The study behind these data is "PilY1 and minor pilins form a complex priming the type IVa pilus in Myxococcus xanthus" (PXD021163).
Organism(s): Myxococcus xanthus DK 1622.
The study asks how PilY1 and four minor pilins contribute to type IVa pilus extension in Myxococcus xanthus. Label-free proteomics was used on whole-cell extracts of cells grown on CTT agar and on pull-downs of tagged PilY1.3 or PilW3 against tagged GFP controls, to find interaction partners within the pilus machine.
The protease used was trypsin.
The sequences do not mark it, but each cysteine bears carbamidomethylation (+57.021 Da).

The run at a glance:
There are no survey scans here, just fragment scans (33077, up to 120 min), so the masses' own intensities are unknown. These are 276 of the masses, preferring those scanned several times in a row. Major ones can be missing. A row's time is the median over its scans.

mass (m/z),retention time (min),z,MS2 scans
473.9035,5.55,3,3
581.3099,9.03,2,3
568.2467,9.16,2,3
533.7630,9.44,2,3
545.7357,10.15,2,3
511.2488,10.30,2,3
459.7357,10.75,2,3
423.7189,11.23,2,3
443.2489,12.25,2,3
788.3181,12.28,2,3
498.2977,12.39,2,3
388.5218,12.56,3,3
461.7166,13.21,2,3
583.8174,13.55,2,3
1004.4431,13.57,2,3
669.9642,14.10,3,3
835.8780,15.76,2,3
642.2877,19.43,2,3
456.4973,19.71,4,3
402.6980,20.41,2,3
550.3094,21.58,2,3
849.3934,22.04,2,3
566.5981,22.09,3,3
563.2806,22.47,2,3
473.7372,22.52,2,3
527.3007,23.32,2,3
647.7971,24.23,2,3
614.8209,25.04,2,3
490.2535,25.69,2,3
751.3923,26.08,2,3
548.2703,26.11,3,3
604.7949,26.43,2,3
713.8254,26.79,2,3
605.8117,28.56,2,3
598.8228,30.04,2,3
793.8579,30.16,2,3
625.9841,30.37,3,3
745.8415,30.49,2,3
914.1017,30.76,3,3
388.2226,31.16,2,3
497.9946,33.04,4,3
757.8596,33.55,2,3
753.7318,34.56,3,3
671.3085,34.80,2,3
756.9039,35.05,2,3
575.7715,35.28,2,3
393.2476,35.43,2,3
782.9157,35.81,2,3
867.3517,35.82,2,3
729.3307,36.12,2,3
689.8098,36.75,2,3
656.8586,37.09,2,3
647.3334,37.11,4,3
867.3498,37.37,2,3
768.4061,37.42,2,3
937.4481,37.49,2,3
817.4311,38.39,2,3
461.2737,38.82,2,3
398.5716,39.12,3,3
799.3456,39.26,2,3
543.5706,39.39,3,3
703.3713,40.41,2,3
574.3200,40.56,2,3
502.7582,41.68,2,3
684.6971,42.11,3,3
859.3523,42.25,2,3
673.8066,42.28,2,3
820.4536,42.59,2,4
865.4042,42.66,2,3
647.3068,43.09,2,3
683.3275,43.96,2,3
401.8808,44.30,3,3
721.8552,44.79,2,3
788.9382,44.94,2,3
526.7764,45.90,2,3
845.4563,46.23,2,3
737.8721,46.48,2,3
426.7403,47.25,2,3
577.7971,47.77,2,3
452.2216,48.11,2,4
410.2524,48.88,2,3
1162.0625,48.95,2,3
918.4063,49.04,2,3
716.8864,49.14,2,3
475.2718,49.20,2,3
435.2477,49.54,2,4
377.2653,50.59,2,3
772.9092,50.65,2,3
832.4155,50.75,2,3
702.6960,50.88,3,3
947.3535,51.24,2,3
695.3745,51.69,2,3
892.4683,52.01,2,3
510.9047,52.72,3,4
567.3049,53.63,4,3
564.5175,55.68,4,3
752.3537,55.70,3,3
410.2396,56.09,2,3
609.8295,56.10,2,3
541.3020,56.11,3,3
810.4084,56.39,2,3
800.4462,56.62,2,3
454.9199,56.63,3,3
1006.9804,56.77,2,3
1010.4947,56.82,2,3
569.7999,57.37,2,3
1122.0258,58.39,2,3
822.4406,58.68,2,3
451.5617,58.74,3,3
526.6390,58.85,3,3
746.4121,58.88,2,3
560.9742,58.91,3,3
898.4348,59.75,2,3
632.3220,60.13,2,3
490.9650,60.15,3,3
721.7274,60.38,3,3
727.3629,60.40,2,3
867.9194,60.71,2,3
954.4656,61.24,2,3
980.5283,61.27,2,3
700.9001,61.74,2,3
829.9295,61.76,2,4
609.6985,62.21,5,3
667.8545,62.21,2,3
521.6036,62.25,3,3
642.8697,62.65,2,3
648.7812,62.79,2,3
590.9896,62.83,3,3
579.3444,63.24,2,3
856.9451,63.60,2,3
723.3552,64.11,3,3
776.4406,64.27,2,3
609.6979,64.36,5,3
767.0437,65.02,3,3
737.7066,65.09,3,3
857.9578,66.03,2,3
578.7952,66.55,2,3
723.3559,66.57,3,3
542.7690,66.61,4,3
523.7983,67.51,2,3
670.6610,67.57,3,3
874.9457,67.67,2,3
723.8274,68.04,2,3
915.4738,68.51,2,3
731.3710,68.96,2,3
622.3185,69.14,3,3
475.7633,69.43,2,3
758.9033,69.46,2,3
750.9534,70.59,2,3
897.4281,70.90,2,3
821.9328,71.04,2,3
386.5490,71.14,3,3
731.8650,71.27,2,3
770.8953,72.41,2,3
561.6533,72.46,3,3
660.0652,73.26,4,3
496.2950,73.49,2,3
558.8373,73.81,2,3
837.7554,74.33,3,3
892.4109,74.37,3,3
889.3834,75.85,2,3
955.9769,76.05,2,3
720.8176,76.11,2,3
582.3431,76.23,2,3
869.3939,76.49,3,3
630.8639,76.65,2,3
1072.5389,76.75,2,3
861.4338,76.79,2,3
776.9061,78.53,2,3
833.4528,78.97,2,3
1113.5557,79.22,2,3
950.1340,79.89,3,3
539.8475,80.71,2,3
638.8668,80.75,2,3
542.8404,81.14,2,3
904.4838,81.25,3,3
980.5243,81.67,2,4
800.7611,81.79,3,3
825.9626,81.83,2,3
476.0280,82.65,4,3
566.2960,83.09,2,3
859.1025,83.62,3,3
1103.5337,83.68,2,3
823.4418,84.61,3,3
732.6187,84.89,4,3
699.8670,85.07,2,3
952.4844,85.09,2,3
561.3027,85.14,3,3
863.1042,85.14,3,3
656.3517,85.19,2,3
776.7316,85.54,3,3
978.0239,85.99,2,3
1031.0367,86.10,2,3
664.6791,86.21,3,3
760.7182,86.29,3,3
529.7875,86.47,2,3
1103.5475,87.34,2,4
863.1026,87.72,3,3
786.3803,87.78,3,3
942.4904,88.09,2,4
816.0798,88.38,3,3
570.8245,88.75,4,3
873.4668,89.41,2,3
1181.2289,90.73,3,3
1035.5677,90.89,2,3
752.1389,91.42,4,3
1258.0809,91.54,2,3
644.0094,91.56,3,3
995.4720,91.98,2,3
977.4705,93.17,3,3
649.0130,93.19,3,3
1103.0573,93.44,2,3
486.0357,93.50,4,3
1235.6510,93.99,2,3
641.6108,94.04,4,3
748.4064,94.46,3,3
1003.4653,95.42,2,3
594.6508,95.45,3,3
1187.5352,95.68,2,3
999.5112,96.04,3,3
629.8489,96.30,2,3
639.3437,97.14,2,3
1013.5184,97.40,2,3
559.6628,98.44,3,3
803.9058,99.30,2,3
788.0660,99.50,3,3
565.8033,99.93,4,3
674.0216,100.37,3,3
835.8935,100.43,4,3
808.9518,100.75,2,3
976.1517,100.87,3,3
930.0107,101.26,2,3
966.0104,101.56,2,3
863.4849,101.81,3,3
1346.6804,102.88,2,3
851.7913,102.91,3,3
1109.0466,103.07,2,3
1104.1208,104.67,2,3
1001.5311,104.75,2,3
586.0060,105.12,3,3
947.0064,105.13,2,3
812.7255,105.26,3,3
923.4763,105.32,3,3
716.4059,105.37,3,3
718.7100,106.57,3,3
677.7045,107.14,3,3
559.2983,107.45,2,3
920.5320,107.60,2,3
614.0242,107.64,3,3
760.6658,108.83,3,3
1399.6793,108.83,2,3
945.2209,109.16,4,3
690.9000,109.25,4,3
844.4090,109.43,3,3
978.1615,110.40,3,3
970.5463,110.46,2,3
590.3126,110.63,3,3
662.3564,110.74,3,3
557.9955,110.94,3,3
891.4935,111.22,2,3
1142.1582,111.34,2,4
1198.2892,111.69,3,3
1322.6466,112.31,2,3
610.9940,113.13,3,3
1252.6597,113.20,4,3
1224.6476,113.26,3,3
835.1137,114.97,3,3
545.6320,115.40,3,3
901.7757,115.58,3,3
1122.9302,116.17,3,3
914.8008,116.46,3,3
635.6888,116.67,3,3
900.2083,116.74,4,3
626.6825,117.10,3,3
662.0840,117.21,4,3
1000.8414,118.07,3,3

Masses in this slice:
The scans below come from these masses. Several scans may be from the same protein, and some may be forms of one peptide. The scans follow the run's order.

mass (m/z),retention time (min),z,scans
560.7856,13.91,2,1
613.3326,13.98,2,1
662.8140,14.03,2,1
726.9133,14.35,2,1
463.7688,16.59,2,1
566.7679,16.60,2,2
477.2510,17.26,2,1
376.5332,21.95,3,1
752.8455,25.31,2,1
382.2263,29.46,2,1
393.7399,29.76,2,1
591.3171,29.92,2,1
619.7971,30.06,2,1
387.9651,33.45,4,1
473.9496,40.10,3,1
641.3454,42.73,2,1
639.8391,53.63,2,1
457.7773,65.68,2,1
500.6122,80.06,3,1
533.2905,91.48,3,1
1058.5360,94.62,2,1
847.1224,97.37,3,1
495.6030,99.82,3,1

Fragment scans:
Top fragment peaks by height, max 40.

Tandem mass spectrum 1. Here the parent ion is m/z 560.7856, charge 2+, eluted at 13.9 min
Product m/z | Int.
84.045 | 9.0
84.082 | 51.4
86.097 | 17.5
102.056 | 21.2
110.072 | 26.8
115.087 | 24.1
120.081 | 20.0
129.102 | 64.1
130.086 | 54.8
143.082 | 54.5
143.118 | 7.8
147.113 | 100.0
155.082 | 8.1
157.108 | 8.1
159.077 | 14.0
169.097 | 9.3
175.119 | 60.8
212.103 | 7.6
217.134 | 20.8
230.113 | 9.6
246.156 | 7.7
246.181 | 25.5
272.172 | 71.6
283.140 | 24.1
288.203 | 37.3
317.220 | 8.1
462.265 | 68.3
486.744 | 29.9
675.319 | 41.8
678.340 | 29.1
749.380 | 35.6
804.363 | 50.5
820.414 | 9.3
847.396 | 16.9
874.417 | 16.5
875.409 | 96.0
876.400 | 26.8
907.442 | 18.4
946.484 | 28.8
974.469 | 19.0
What each peak is:
mz,ion
175.12,y1 +R
288.20,y2 +L
678.34,y6
749.38,y7 +A
820.41,y8 +A
907.44,y9 +S
143.08,b2 +AA
157.11,y1-18
283.14,b4-18
115.09,a2
212.10,internal AAS-18
230.11,internal AAS
86.10,imm L/I
Sequence: AAASAASSTDLR (secure, 98%)

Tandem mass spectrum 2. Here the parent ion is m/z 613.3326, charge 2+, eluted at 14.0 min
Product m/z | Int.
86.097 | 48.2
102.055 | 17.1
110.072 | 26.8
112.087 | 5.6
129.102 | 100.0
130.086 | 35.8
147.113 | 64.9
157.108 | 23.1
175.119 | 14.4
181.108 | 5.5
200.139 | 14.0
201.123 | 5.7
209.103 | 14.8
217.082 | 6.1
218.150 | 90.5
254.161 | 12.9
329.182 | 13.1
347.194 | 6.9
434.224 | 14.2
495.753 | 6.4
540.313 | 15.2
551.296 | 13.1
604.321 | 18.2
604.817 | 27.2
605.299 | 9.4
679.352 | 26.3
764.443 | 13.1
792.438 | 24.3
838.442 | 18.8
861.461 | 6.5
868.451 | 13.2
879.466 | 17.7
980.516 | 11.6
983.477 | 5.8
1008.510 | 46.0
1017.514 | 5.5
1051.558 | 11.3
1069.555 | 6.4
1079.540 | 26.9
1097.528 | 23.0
What each peak is:
mz,ion
147.11,y1 +K
218.15,y2 +A
347.19,y3 +E
434.22,y4 +S
1069.56,y10
254.16,b2 +RP
551.30,b5 +APE
679.35,b6 +Q
792.44,b7 +L
879.47,b8 +S
1008.51,b9 +E
1079.54,b10 +A
129.10,y1-18
130.09,y1-17
200.14,y2-18
201.12,y2-17
329.18,y3-18
861.46,b8-18
495.75,b9-18^2
764.44,a7
980.52,a9
1051.56,a10
604.32,precursor-18^2
604.82,precursor-17^2
217.08,internal SE
86.10,imm L/I
102.06,imm E
112.09,imm R-17
Sequence: RPAPEQLSEAK (secure, 99%)

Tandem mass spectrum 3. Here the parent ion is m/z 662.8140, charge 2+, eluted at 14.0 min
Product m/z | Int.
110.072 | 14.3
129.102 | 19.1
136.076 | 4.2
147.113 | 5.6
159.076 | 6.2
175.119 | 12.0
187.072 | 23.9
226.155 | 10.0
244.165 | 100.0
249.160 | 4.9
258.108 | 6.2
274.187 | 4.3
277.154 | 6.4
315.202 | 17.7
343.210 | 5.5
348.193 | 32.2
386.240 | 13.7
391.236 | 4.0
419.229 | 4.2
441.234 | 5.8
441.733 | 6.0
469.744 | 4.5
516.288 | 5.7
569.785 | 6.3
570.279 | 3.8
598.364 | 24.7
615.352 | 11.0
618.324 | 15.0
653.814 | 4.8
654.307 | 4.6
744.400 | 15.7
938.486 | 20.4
What each peak is:
mz,ion
175.12,y1 +R
516.29,y4 +LNN
615.35,y5 +V
744.40,y6 +E
441.23,y7^2 +H
938.49,y8 +G
469.74,y8^2
569.79,y10^2 +AE
187.07,b2 +DA
258.11,b3 +A
159.08,a2
653.81,precursor-18^2
654.31,precursor-17^2
110.07,imm H
441.73,y7^2 isotope
Sequence: DAAEGHEVLNNR (secure, 99%)

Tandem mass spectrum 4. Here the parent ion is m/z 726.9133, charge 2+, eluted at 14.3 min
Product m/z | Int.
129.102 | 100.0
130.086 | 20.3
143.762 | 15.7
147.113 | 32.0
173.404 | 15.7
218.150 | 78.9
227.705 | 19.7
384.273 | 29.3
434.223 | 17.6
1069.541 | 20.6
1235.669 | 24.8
Against scan 2, this peptide measures about 227.16 Da heavier. Shared peaks include scan 2's y1, y2, y4 and y10. Moved by the same mass: that scan's b9 to 1235.67 (b11 here).
What each peak is:
mz,ion
147.11,y1 +K
218.15,y2 +A
434.22,y4 +SE
1069.54,y10
384.27,b3 +VKR
1235.67,b11
129.10,y1-18
130.09,y1-17
Sequence: VKRPAPEQLSEAK (probable, 90%)

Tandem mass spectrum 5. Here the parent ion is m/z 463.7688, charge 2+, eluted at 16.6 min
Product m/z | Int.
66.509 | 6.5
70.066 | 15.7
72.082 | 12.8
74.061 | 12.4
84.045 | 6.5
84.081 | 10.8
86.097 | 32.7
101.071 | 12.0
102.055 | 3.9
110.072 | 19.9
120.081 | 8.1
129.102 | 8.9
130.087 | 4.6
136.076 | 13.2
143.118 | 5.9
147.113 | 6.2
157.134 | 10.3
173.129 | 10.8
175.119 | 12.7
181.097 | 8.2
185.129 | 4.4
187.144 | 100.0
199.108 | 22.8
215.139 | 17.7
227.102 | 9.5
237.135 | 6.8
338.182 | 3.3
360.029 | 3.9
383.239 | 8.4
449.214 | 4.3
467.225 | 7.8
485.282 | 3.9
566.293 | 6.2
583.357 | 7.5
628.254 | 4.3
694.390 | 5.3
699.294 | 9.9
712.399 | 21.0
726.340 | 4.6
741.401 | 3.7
What each peak is:
mz,ion
147.11,y1 +K
383.24,y3 +HV
583.36,y5 +TV
712.40,y6 +E
215.14,b2 +TL
129.10,y1-18
130.09,y1-17
694.39,y6-18
74.06,a1
187.14,a2
237.14,internal VH
338.18,internal TVH
467.23,internal ETVH
72.08,imm V
84.05,imm E-18
84.08,imm K-17
86.10,imm L/I
102.06,imm E
110.07,imm H
Sequence: TLETVHVK (secure, 99%)

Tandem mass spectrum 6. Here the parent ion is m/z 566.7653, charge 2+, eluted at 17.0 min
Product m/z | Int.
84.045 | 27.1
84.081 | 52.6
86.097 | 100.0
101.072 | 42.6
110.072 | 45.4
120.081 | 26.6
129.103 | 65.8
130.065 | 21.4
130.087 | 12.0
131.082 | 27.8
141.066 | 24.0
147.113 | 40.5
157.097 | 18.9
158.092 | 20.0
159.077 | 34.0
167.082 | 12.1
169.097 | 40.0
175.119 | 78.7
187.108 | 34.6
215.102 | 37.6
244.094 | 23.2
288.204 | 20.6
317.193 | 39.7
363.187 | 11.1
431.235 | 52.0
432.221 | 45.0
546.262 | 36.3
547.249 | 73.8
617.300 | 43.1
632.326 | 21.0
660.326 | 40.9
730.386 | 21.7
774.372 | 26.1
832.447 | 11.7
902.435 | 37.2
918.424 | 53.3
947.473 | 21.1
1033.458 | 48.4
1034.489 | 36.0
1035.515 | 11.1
What each peak is:
mz,ion
175.12,y1 +R
317.19,y3 +AA
432.22,y4 +D
547.25,y5 +D
660.33,y6 +L
774.37,y7 +N
918.42,y9 +GS
1033.46,y10 +D
215.10,b2 +VD
158.09,y1-17
187.11,a2
86.10,imm L/I
Sequence: VDGSNLDDAAR (secure, 99%)

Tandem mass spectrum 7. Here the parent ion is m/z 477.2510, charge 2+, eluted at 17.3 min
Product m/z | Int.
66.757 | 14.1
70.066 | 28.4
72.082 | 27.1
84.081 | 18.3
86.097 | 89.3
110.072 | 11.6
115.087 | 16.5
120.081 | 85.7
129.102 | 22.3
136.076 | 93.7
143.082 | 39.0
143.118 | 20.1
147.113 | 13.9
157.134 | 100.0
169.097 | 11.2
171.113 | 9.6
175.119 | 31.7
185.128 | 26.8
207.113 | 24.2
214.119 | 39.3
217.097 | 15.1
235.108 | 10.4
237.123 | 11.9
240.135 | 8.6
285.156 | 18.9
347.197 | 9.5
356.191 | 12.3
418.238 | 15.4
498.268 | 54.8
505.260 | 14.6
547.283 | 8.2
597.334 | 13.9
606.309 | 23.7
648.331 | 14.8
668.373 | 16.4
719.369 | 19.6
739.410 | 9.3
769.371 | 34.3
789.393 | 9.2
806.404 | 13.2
What each peak is:
mz,ion
147.11,y1 +K
505.26,y5
606.31,y6 +T
769.37,y7 +Y
185.13,b2 +AL
129.10,y1-18
157.13,a2
84.08,imm K-17
86.10,imm L/I
136.08,imm Y
Sequence: ALYTSAAEK (secure, 99%)
Probably mixed in: AAAAAVPPER/2 at m/z 476.76, with b2 143.08, y1 175.12, b3 214.12, b4 285.16, b5 356.19, y4 498.27, y5 597.33, y6 668.37, y7 739.41

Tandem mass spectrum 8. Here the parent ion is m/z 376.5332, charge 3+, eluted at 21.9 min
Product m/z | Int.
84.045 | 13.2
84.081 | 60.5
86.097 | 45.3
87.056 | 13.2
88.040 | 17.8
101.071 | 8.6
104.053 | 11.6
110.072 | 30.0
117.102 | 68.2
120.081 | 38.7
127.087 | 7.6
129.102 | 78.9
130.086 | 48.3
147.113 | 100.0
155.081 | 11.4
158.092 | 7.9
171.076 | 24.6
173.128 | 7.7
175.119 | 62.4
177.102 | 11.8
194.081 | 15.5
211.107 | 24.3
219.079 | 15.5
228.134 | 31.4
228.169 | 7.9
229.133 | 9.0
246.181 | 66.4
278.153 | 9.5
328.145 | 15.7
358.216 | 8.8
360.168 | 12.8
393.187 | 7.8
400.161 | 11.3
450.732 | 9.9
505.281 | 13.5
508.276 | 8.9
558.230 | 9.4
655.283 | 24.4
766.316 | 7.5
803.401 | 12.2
What each peak is:
mz,ion
147.11,y1 +K
246.18,y2 +V
508.28,y4 +FD
803.40,y7 +GTH
450.73,y8^2 +P
228.13,b2 +VQ
129.10,y1-18
130.09,y1-17
228.17,y2-18
211.11,b2-17
393.19,internal PGTH
400.16,internal HFD
655.28,internal PGTHFD
84.05,imm Q-17
84.08,imm K-17
88.04,imm D
101.07,imm Q
110.07,imm H
120.08,imm F
Sequence: VQPGTHFDVK (secure, 99%)

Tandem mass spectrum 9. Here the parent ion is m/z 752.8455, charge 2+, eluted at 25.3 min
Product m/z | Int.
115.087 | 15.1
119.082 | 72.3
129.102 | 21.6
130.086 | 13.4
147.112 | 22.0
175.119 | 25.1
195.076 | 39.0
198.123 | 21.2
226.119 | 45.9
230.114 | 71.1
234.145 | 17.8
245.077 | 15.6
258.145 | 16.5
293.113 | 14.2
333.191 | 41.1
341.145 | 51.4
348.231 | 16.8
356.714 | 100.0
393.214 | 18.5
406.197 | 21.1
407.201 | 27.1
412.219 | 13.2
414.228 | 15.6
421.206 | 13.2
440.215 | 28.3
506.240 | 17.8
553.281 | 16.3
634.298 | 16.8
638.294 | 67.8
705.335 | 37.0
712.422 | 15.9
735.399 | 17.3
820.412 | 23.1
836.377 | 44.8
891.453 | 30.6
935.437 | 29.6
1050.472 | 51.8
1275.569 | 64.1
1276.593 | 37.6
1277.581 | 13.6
What each peak is:
mz,ion
147.11,y1 +K
506.24,y4 +CAQ
634.30,y5 +Q
705.34,y6 +A
836.38,y7 +M
935.44,y8 +V
1050.47,y9 +D
638.29,y11^2 +PQ
230.11,b2 +TQ
129.10,y1-18
130.09,y1-17
258.15,y2-17
341.15,internal PQD
440.22,internal PQDV
Sequence: TQPQDVMAQCAQK (secure, 99%)

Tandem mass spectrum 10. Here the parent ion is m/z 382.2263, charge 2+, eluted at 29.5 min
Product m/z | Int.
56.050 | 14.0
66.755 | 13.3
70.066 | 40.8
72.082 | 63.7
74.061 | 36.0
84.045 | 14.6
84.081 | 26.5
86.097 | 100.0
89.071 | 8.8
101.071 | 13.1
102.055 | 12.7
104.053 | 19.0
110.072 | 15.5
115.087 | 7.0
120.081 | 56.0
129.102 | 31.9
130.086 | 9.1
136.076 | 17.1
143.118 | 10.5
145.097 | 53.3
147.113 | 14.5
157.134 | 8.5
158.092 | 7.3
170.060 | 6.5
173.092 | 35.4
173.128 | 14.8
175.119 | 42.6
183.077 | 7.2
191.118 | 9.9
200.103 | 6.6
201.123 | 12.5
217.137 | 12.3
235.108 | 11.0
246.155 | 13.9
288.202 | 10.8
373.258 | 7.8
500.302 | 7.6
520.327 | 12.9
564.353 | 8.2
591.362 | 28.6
What each peak is:
mz,ion
175.12,y1 +R
373.26,y3 +VV
520.33,y4 +F
591.36,y5 +A
173.09,b2 +TA
158.09,y1-17
74.06,a1
145.10,a2
72.08,imm V
120.08,imm F
Sequence: TAAFVVR (secure, 99%)

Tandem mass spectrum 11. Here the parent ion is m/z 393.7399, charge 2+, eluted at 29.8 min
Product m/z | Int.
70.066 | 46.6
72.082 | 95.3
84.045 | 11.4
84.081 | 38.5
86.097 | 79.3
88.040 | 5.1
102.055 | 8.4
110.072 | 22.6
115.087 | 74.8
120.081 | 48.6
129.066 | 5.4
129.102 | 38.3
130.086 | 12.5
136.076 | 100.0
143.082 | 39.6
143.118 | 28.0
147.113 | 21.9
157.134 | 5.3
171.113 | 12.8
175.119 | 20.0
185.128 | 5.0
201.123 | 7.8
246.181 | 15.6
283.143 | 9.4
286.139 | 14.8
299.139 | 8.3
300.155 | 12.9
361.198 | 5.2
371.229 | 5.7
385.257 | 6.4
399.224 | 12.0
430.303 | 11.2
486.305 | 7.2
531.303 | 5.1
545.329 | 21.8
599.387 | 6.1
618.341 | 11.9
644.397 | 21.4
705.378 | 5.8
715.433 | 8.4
What each peak is:
mz,ion
147.11,y1 +K
246.18,y2 +V
430.30,y4 +AL
545.33,y5 +D
644.40,y6 +V
715.43,y7 +A
143.08,b2 +AA
129.10,y1-18
130.09,y1-17
115.09,a2
143.12,internal AV-28
157.13,internal AL-28
171.11,internal AV
185.13,internal AL
286.14,internal AVD
300.16,internal DAL
399.22,internal VDAL
72.08,imm V
84.08,imm K-17
86.10,imm L/I
88.04,imm D
Sequence: AAVDALVK (secure, 99%)

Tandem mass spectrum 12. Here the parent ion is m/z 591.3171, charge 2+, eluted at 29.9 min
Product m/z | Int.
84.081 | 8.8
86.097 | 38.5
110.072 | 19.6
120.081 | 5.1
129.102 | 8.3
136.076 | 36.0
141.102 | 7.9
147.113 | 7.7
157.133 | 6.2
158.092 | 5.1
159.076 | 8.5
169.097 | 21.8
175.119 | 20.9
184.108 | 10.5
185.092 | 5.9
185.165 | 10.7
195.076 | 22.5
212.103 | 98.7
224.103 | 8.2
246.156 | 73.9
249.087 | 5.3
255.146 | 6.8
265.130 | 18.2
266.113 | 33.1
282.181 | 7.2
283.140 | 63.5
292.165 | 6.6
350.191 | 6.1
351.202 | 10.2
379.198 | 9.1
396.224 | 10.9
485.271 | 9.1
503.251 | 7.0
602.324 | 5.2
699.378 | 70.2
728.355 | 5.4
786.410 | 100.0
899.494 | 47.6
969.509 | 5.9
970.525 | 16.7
What each peak is:
mz,ion
175.12,y1 +R
246.16,y2 +A
602.32,y6
699.38,y7 +P
350.19,y7^2
786.41,y8 +S
899.49,y9 +I
970.53,y10 +A
212.10,b2 +NP
283.14,b3 +A
396.22,b4 +I
158.09,y1-17
195.08,b2-17
265.13,b3-18
266.11,b3-17
379.20,b4-17
184.11,a2
255.15,a3
141.10,internal PA-28
169.10,internal PA
185.09,internal SP
282.18,internal PAI
86.10,imm L/I
Sequence: NPAISPVAADAR (secure, 99%)

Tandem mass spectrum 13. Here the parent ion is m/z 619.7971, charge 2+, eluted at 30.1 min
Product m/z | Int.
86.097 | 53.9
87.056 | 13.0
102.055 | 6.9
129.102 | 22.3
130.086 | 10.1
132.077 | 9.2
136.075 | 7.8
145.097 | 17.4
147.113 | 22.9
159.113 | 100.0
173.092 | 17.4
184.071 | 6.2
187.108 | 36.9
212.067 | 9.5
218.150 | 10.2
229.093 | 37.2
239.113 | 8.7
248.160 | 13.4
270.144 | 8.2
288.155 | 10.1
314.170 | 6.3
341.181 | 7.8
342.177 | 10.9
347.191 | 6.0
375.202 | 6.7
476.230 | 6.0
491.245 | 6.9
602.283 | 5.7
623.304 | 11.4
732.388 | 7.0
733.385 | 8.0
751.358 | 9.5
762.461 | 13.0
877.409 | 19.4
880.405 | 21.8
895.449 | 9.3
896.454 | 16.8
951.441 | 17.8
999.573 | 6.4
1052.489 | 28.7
What each peak is:
mz,ion
147.11,y1 +K
218.15,y2 +A
347.19,y3 +E
476.23,y4 +E
623.30,y5 +F
751.36,y6 +Q
880.41,y7 +E
951.44,y8 +A
1052.49,y9 +T
187.11,b2 +SV
288.16,b3 +T
129.10,y1-18
130.09,y1-17
270.14,b3-18
341.18,b4-18
159.11,a2
145.10,internal TA-28
173.09,internal TA
102.06,imm E
Sequence: SVTAEQFEEAK (secure, 99%)
Probably mixed in: NNIYIQTGEGK/2 at m/z 618.81, with b2 229.09, b3 342.18, y5 491.25, y7 732.39, y8 895.45

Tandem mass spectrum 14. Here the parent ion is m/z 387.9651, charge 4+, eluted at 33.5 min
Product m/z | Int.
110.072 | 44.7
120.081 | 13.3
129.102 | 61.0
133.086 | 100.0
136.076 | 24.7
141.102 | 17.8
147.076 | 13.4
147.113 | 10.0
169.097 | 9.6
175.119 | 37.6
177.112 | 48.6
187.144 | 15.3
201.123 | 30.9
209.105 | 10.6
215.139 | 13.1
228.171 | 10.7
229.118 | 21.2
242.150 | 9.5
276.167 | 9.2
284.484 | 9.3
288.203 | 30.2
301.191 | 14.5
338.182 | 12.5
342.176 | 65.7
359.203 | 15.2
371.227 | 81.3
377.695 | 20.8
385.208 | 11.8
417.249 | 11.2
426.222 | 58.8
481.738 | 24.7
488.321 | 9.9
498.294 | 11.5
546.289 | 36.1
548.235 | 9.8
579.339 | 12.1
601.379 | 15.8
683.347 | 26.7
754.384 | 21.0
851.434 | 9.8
What each peak is:
mz,ion
175.12,y1 +R
288.20,y2 +L
417.25,y3 +E
546.29,y4 +E
683.35,y5 +H
342.18,y5^2
754.38,y6 +A
377.70,y6^2
851.43,y7 +P
426.22,y7^2
284.48,y7^3
228.17,b2 +VK
481.74,y8-18^2
141.10,internal PA-28
169.10,internal PA
201.12,internal VE-28
209.11,internal AH
229.12,internal VE
110.07,imm H
Sequence: VKVELEPAHEELR (secure, 99%)

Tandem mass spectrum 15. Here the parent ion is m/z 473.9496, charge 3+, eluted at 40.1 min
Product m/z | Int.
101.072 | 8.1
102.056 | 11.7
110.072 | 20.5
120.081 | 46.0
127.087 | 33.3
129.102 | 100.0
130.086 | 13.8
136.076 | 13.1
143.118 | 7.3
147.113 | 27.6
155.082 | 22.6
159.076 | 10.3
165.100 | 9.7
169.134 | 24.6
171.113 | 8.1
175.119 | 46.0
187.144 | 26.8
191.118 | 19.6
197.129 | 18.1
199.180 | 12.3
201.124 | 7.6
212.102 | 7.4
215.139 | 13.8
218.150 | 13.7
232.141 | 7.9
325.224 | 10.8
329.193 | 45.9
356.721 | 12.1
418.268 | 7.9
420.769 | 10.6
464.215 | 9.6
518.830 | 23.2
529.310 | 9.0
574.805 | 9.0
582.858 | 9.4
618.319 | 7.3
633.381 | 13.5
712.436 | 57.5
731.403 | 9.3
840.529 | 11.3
What each peak is:
mz,ion
175.12,y1 +R
712.44,y6
356.72,y6^2
840.53,y7 +K
420.77,y7^2
518.83,y9^2 +PV
582.86,y11^2 +GA
633.38,y12^2 +T
155.08,b2 +GP
127.09,a2
325.22,internal PVK
102.06,imm E
Sequence: GPTGAPVKPEVVLR (probable, 90%)

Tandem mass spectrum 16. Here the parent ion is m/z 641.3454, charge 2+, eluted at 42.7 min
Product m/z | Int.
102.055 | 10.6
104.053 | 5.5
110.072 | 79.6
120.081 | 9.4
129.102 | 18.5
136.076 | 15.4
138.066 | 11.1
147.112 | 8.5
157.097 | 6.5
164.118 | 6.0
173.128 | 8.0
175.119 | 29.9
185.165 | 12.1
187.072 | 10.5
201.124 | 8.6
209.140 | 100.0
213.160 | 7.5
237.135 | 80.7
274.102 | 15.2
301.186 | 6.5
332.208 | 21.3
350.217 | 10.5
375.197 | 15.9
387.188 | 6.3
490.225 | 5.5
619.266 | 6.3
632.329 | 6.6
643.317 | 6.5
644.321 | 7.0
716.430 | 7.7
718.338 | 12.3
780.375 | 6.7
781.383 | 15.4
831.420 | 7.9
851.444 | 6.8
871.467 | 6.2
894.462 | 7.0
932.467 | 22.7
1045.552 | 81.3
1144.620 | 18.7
What each peak is:
mz,ion
175.12,y1 +R
375.20,y3 +AE
490.23,y4 +D
619.27,y5 +E
718.34,y6 +V
831.42,y7 +L
932.47,y8 +T
1045.55,y9 +L
1144.62,y10 +V
237.14,b2 +HV
350.22,b3 +L
209.14,a2
185.17,internal VL-28
187.07,internal DA
213.16,internal VL
102.06,imm E
110.07,imm H
Sequence: HVLTLVEDAER (secure, 99%)

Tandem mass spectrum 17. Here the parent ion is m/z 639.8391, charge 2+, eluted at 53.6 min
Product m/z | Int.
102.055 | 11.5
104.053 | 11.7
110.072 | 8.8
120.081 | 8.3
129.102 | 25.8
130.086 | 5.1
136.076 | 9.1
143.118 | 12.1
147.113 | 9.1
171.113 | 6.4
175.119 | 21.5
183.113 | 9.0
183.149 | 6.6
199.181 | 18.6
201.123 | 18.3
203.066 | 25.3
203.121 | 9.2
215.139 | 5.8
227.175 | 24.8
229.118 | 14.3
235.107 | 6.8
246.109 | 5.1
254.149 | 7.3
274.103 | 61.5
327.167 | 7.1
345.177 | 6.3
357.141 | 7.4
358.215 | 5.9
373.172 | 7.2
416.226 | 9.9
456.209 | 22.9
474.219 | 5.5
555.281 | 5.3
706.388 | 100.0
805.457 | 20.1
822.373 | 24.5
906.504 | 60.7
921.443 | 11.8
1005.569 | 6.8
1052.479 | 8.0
What each peak is:
mz,ion
175.12,y1 +R
706.39,y6
805.46,y7 +V
906.50,y8 +T
1005.57,y9 +V
203.07,b2 +SD
274.10,b3 +A
373.17,b4 +V
474.22,b5 +T
456.21,b5-18
555.28,b6-18
246.11,a3
345.18,a4
143.12,internal AV-28
171.11,internal AV
183.11,internal VT-18
201.12,internal VT
235.11,internal AY
136.08,imm Y
Sequence: SDAVTVPSAYLR (secure, 99%)

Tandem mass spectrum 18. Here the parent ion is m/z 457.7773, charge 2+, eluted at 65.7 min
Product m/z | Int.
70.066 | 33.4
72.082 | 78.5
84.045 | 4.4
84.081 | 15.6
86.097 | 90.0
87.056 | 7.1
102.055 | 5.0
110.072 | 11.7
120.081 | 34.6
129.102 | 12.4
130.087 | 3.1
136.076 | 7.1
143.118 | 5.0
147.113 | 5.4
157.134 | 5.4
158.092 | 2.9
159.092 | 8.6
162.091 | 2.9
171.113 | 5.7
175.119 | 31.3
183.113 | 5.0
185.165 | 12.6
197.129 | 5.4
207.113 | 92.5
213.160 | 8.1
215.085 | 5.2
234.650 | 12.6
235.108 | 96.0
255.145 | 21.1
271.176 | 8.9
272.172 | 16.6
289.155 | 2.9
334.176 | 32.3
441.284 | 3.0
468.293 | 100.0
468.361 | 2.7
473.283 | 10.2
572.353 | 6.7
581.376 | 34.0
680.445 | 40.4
What each peak is:
mz,ion
175.12,y1 +R
272.17,y2 +P
468.29,y4 +PV
234.65,y4^2
581.38,y5 +L
680.45,y6 +V
235.11,b2 +SF
334.18,b3 +V
158.09,y1-17
255.15,y2-17
207.11,a2
185.17,internal VL-28
197.13,internal PV
213.16,internal VL
70.07,imm P
72.08,imm V
86.10,imm L/I
120.08,imm F
Sequence: SFVLPVPR (secure, 99%)

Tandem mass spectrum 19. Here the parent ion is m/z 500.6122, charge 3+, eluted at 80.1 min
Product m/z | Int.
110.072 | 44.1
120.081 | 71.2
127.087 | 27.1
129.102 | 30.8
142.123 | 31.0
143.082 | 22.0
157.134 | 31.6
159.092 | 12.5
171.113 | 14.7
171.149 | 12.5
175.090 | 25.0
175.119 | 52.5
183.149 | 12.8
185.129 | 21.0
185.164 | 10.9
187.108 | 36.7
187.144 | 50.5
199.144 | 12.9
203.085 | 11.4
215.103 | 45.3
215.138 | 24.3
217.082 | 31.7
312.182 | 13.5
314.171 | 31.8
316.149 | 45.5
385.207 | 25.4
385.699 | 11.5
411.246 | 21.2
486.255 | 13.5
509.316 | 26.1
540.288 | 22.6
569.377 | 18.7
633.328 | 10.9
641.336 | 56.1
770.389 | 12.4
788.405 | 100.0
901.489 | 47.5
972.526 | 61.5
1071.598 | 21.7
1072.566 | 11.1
What each peak is:
mz,ion
175.12,y1 +R
411.25,y3 +VH
540.29,y4 +E
641.34,y5 +T
788.41,y6 +F
901.49,y7 +I
972.53,y8 +A
1071.60,y9 +V
215.14,b2 +IT
770.39,y6-18
385.70,y6-18^2
187.14,a2
157.13,internal AI-28
171.11,internal VA
171.15,internal VV-28
185.13,internal AI
187.11,internal DV-28
199.14,internal VV
215.10,internal DV
217.08,internal TD
314.17,internal DVV
316.15,internal TDV
385.21,internal DVVA
110.07,imm H
120.08,imm F
Sequence: ITDVVAIFTEVHR (secure, 99%)

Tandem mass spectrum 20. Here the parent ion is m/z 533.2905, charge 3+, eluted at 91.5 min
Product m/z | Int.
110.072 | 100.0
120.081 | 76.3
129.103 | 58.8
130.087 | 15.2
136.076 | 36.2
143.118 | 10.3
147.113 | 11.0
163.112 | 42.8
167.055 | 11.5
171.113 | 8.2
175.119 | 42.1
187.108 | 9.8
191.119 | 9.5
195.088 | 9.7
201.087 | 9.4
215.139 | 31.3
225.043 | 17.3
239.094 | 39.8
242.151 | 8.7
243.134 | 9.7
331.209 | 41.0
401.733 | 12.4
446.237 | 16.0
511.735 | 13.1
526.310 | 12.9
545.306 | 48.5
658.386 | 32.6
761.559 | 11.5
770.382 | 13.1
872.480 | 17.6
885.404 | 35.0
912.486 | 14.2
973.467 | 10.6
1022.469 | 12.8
What each peak is:
mz,ion
175.12,y1 +R
331.21,y3 +GV
446.24,y4 +D
545.31,y5 +V
658.39,y6 +L
872.48,y8 +DV
242.15,internal AGL
Sequence: ENAGLAAVDVLVDGVR (probable, 90%)

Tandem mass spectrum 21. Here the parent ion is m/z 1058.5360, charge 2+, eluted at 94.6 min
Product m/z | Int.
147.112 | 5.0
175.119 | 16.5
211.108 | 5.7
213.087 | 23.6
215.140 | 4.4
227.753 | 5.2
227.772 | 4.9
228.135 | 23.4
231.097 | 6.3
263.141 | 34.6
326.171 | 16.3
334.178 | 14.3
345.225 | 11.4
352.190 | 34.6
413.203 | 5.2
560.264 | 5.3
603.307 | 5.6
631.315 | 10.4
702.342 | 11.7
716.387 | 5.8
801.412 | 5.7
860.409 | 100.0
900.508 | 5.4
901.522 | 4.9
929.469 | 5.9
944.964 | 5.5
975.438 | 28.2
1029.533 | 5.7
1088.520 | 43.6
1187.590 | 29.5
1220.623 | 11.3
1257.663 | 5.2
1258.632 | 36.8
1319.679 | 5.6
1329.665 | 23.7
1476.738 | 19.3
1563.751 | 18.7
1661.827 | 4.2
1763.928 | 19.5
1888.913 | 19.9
What each peak is:
mz,ion
175.12,y1 +R
345.23,y3 +LG
860.41,y8
975.44,y9 +D
1088.52,y10 +L
1187.59,y11 +V
1258.63,y12 +A
1329.67,y13 +A
1476.74,y14 +F
1563.75,y15 +S
1888.91,y18 +PDL
944.96,y18^2
228.14,b2 +VQ
929.47,b9
211.11,b2-17
213.09,internal PD
326.17,internal PDL
413.20,internal PDLS
Sequence: VQPDLSFAAVLDPSESDLGR (secure, 99%)

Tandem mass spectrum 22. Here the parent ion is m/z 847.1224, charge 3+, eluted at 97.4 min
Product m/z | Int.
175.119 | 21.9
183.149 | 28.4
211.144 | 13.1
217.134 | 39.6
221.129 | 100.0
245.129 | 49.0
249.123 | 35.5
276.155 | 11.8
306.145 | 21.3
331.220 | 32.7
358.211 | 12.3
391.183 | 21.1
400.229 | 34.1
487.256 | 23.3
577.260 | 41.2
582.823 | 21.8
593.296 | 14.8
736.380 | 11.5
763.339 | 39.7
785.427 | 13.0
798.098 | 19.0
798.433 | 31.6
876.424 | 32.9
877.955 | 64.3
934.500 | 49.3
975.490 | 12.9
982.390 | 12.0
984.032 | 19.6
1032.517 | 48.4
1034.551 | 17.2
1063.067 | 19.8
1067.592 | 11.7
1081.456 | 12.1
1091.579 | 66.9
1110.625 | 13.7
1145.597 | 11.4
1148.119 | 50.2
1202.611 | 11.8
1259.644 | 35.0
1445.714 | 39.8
What each peak is:
mz,ion
175.12,y1 +R
331.22,y2 +R
487.26,y8^2
593.30,y10^2 +PD
877.96,y16^2
934.50,y17^2 +L
984.03,y18^2 +V
1034.55,y19^2 +T
1063.07,y20^2 +G
1091.58,y21^2 +G
1148.12,y22^2 +L
798.10,y23^3 +P
245.13,b2 +FP
358.21,b3 +L
217.13,a2
183.15,internal PL-28
211.14,internal PL
798.43,y23^3 isotope
Sequence: FPLGGTVLGQVTLAPDALVEDDRR (secure, 99%)

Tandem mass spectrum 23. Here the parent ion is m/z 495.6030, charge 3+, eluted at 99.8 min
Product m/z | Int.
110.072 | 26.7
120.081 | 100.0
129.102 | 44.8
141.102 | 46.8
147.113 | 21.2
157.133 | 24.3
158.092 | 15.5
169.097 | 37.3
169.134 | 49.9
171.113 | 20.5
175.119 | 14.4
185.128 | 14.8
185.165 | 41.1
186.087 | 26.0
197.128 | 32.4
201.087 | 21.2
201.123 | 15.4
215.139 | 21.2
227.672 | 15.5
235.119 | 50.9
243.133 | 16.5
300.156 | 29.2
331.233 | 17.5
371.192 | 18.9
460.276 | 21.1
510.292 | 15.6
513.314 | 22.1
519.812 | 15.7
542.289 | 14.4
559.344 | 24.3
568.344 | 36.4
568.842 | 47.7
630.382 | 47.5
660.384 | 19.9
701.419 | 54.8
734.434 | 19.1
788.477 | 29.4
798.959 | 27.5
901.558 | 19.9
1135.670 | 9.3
What each peak is:
mz,ion
147.11,y1 +K
331.23,y3 +AL
460.28,y4 +E
559.34,y5 +V
630.38,y6 +A
701.42,y7 +A
186.09,b2 +NA
129.10,y1-18
158.09,a2
Sequence: NADLDAALAAVEALK (secure, 99%)
Probably mixed in: APVIEALFPHLKFPQLR/4 at m/z 494.79, with b2 169.10, y1 175.12, b5 510.29, y4 513.31, y5 660.38, y6 788.48, y7 901.56, y9 1135.67

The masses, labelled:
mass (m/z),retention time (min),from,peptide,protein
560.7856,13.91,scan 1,AAASAASSTDLR,Conserved domain protein (Q1DBJ1)
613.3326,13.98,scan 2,RPAPEQLSEAK,Conserved domain protein (Q1DBJ1)
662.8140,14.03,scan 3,DAAEGHEVLNNR,Aerotolerance regulator N-terminal domain-containing protein (Q1CXZ3)
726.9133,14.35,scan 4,VKRPAPEQLSEAK,Conserved domain protein (Q1DBJ1)
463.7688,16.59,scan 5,TLETVHVK,Conserved domain protein (Q1DBJ1)
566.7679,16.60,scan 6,VDGSNLDDAAR,"Transporter, small conductance mechanosensitive ion channel (MscS) family (Q1DEP9)"
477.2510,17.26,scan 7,ALYTSAAEK,Conserved domain protein (Q1DBJ1)
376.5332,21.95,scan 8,VQPGTHFDVK,"Transporter, small conductance mechanosensitive ion channel (MscS) family (Q1DEP9)"
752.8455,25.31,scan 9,TQPQDVMAQCAQK,Conserved domain protein (Q1DBJ1)
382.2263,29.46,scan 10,TAAFVVR,Conserved domain protein (Q1DBJ1)
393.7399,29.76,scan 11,AAVDALVK,Conserved domain protein (Q1DBJ1)
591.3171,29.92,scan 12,NPAISPVAADAR,Conserved domain protein (Q1DBJ1)
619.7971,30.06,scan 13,SVTAEQFEEAK,Conserved domain protein (Q1DBJ1)
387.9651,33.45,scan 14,VKVELEPAHEELR,Conserved domain protein (Q1DBJ1)
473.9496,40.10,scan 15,GPTGAPVKPEVVLR,Aerotolerance regulator N-terminal domain-containing protein (Q1CXZ3)
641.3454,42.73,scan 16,HVLTLVEDAER,"Glycosyl transferase, group 1 family protein (Q1CZ47)"
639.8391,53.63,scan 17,SDAVTVPSAYLR,"Glycosyl transferase, group 1 family protein (Q1CZ47)"
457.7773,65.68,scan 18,SFVLPVPR,Aerotolerance regulator N-terminal domain-containing protein (Q1CXZ3)
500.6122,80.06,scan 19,ITDVVAIFTEVHR,"Glycosyl transferase, group 1 family protein (Q1CZ47)"
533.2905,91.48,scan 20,ENAGLAAVDVLVDGVR,Conserved domain protein (Q1DBJ1)
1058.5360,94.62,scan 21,VQPDLSFAAVLDPSESDLGR,Aerotolerance regulator N-terminal domain-containing protein (Q1CXZ3)
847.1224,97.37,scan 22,FPLGGTVLGQVTLAPDALVEDDRR,Aerotolerance regulator N-terminal domain-containing protein (Q1CXZ3)
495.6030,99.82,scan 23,NADLDAALAAVEALK,Conserved domain protein (Q1DBJ1)

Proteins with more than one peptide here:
- Scans 1, 2, 4, 5, 7, 9, 10, 11, 12, 13, 14, 20 and 23: 13 peptides of Conserved domain protein (MXAN_1732, Q1DBJ1). These scans cover residues 57-71, 150-157, 286-298, 306-325, 382-392, 401-420, 623-634, 638-646 and 660-688 of its 781 residues.
- Scans 3, 15, 18, 21 and 22: 5 peptides of Aerotolerance regulator N-terminal domain-containing protein (MXAN_6612, Q1CXZ3). These scans cover residues 214-239, 306-337 and 630-649 of its 699 residues.
- Scans 6 and 8: 2 peptides of Transporter, small conductance mechanosensitive ion channel (MscS) family (MXAN_0606, Q1DEP9). These scans cover residues 313-323 and 505-514 of its 565 residues.
- Scans 16, 17 and 19: 3 peptides of Glycosyl transferase, group 1 family protein (MXAN_6195, Q1CZ47). These scans cover residues 148-159, 221-233 and 338-348 of its 387 residues.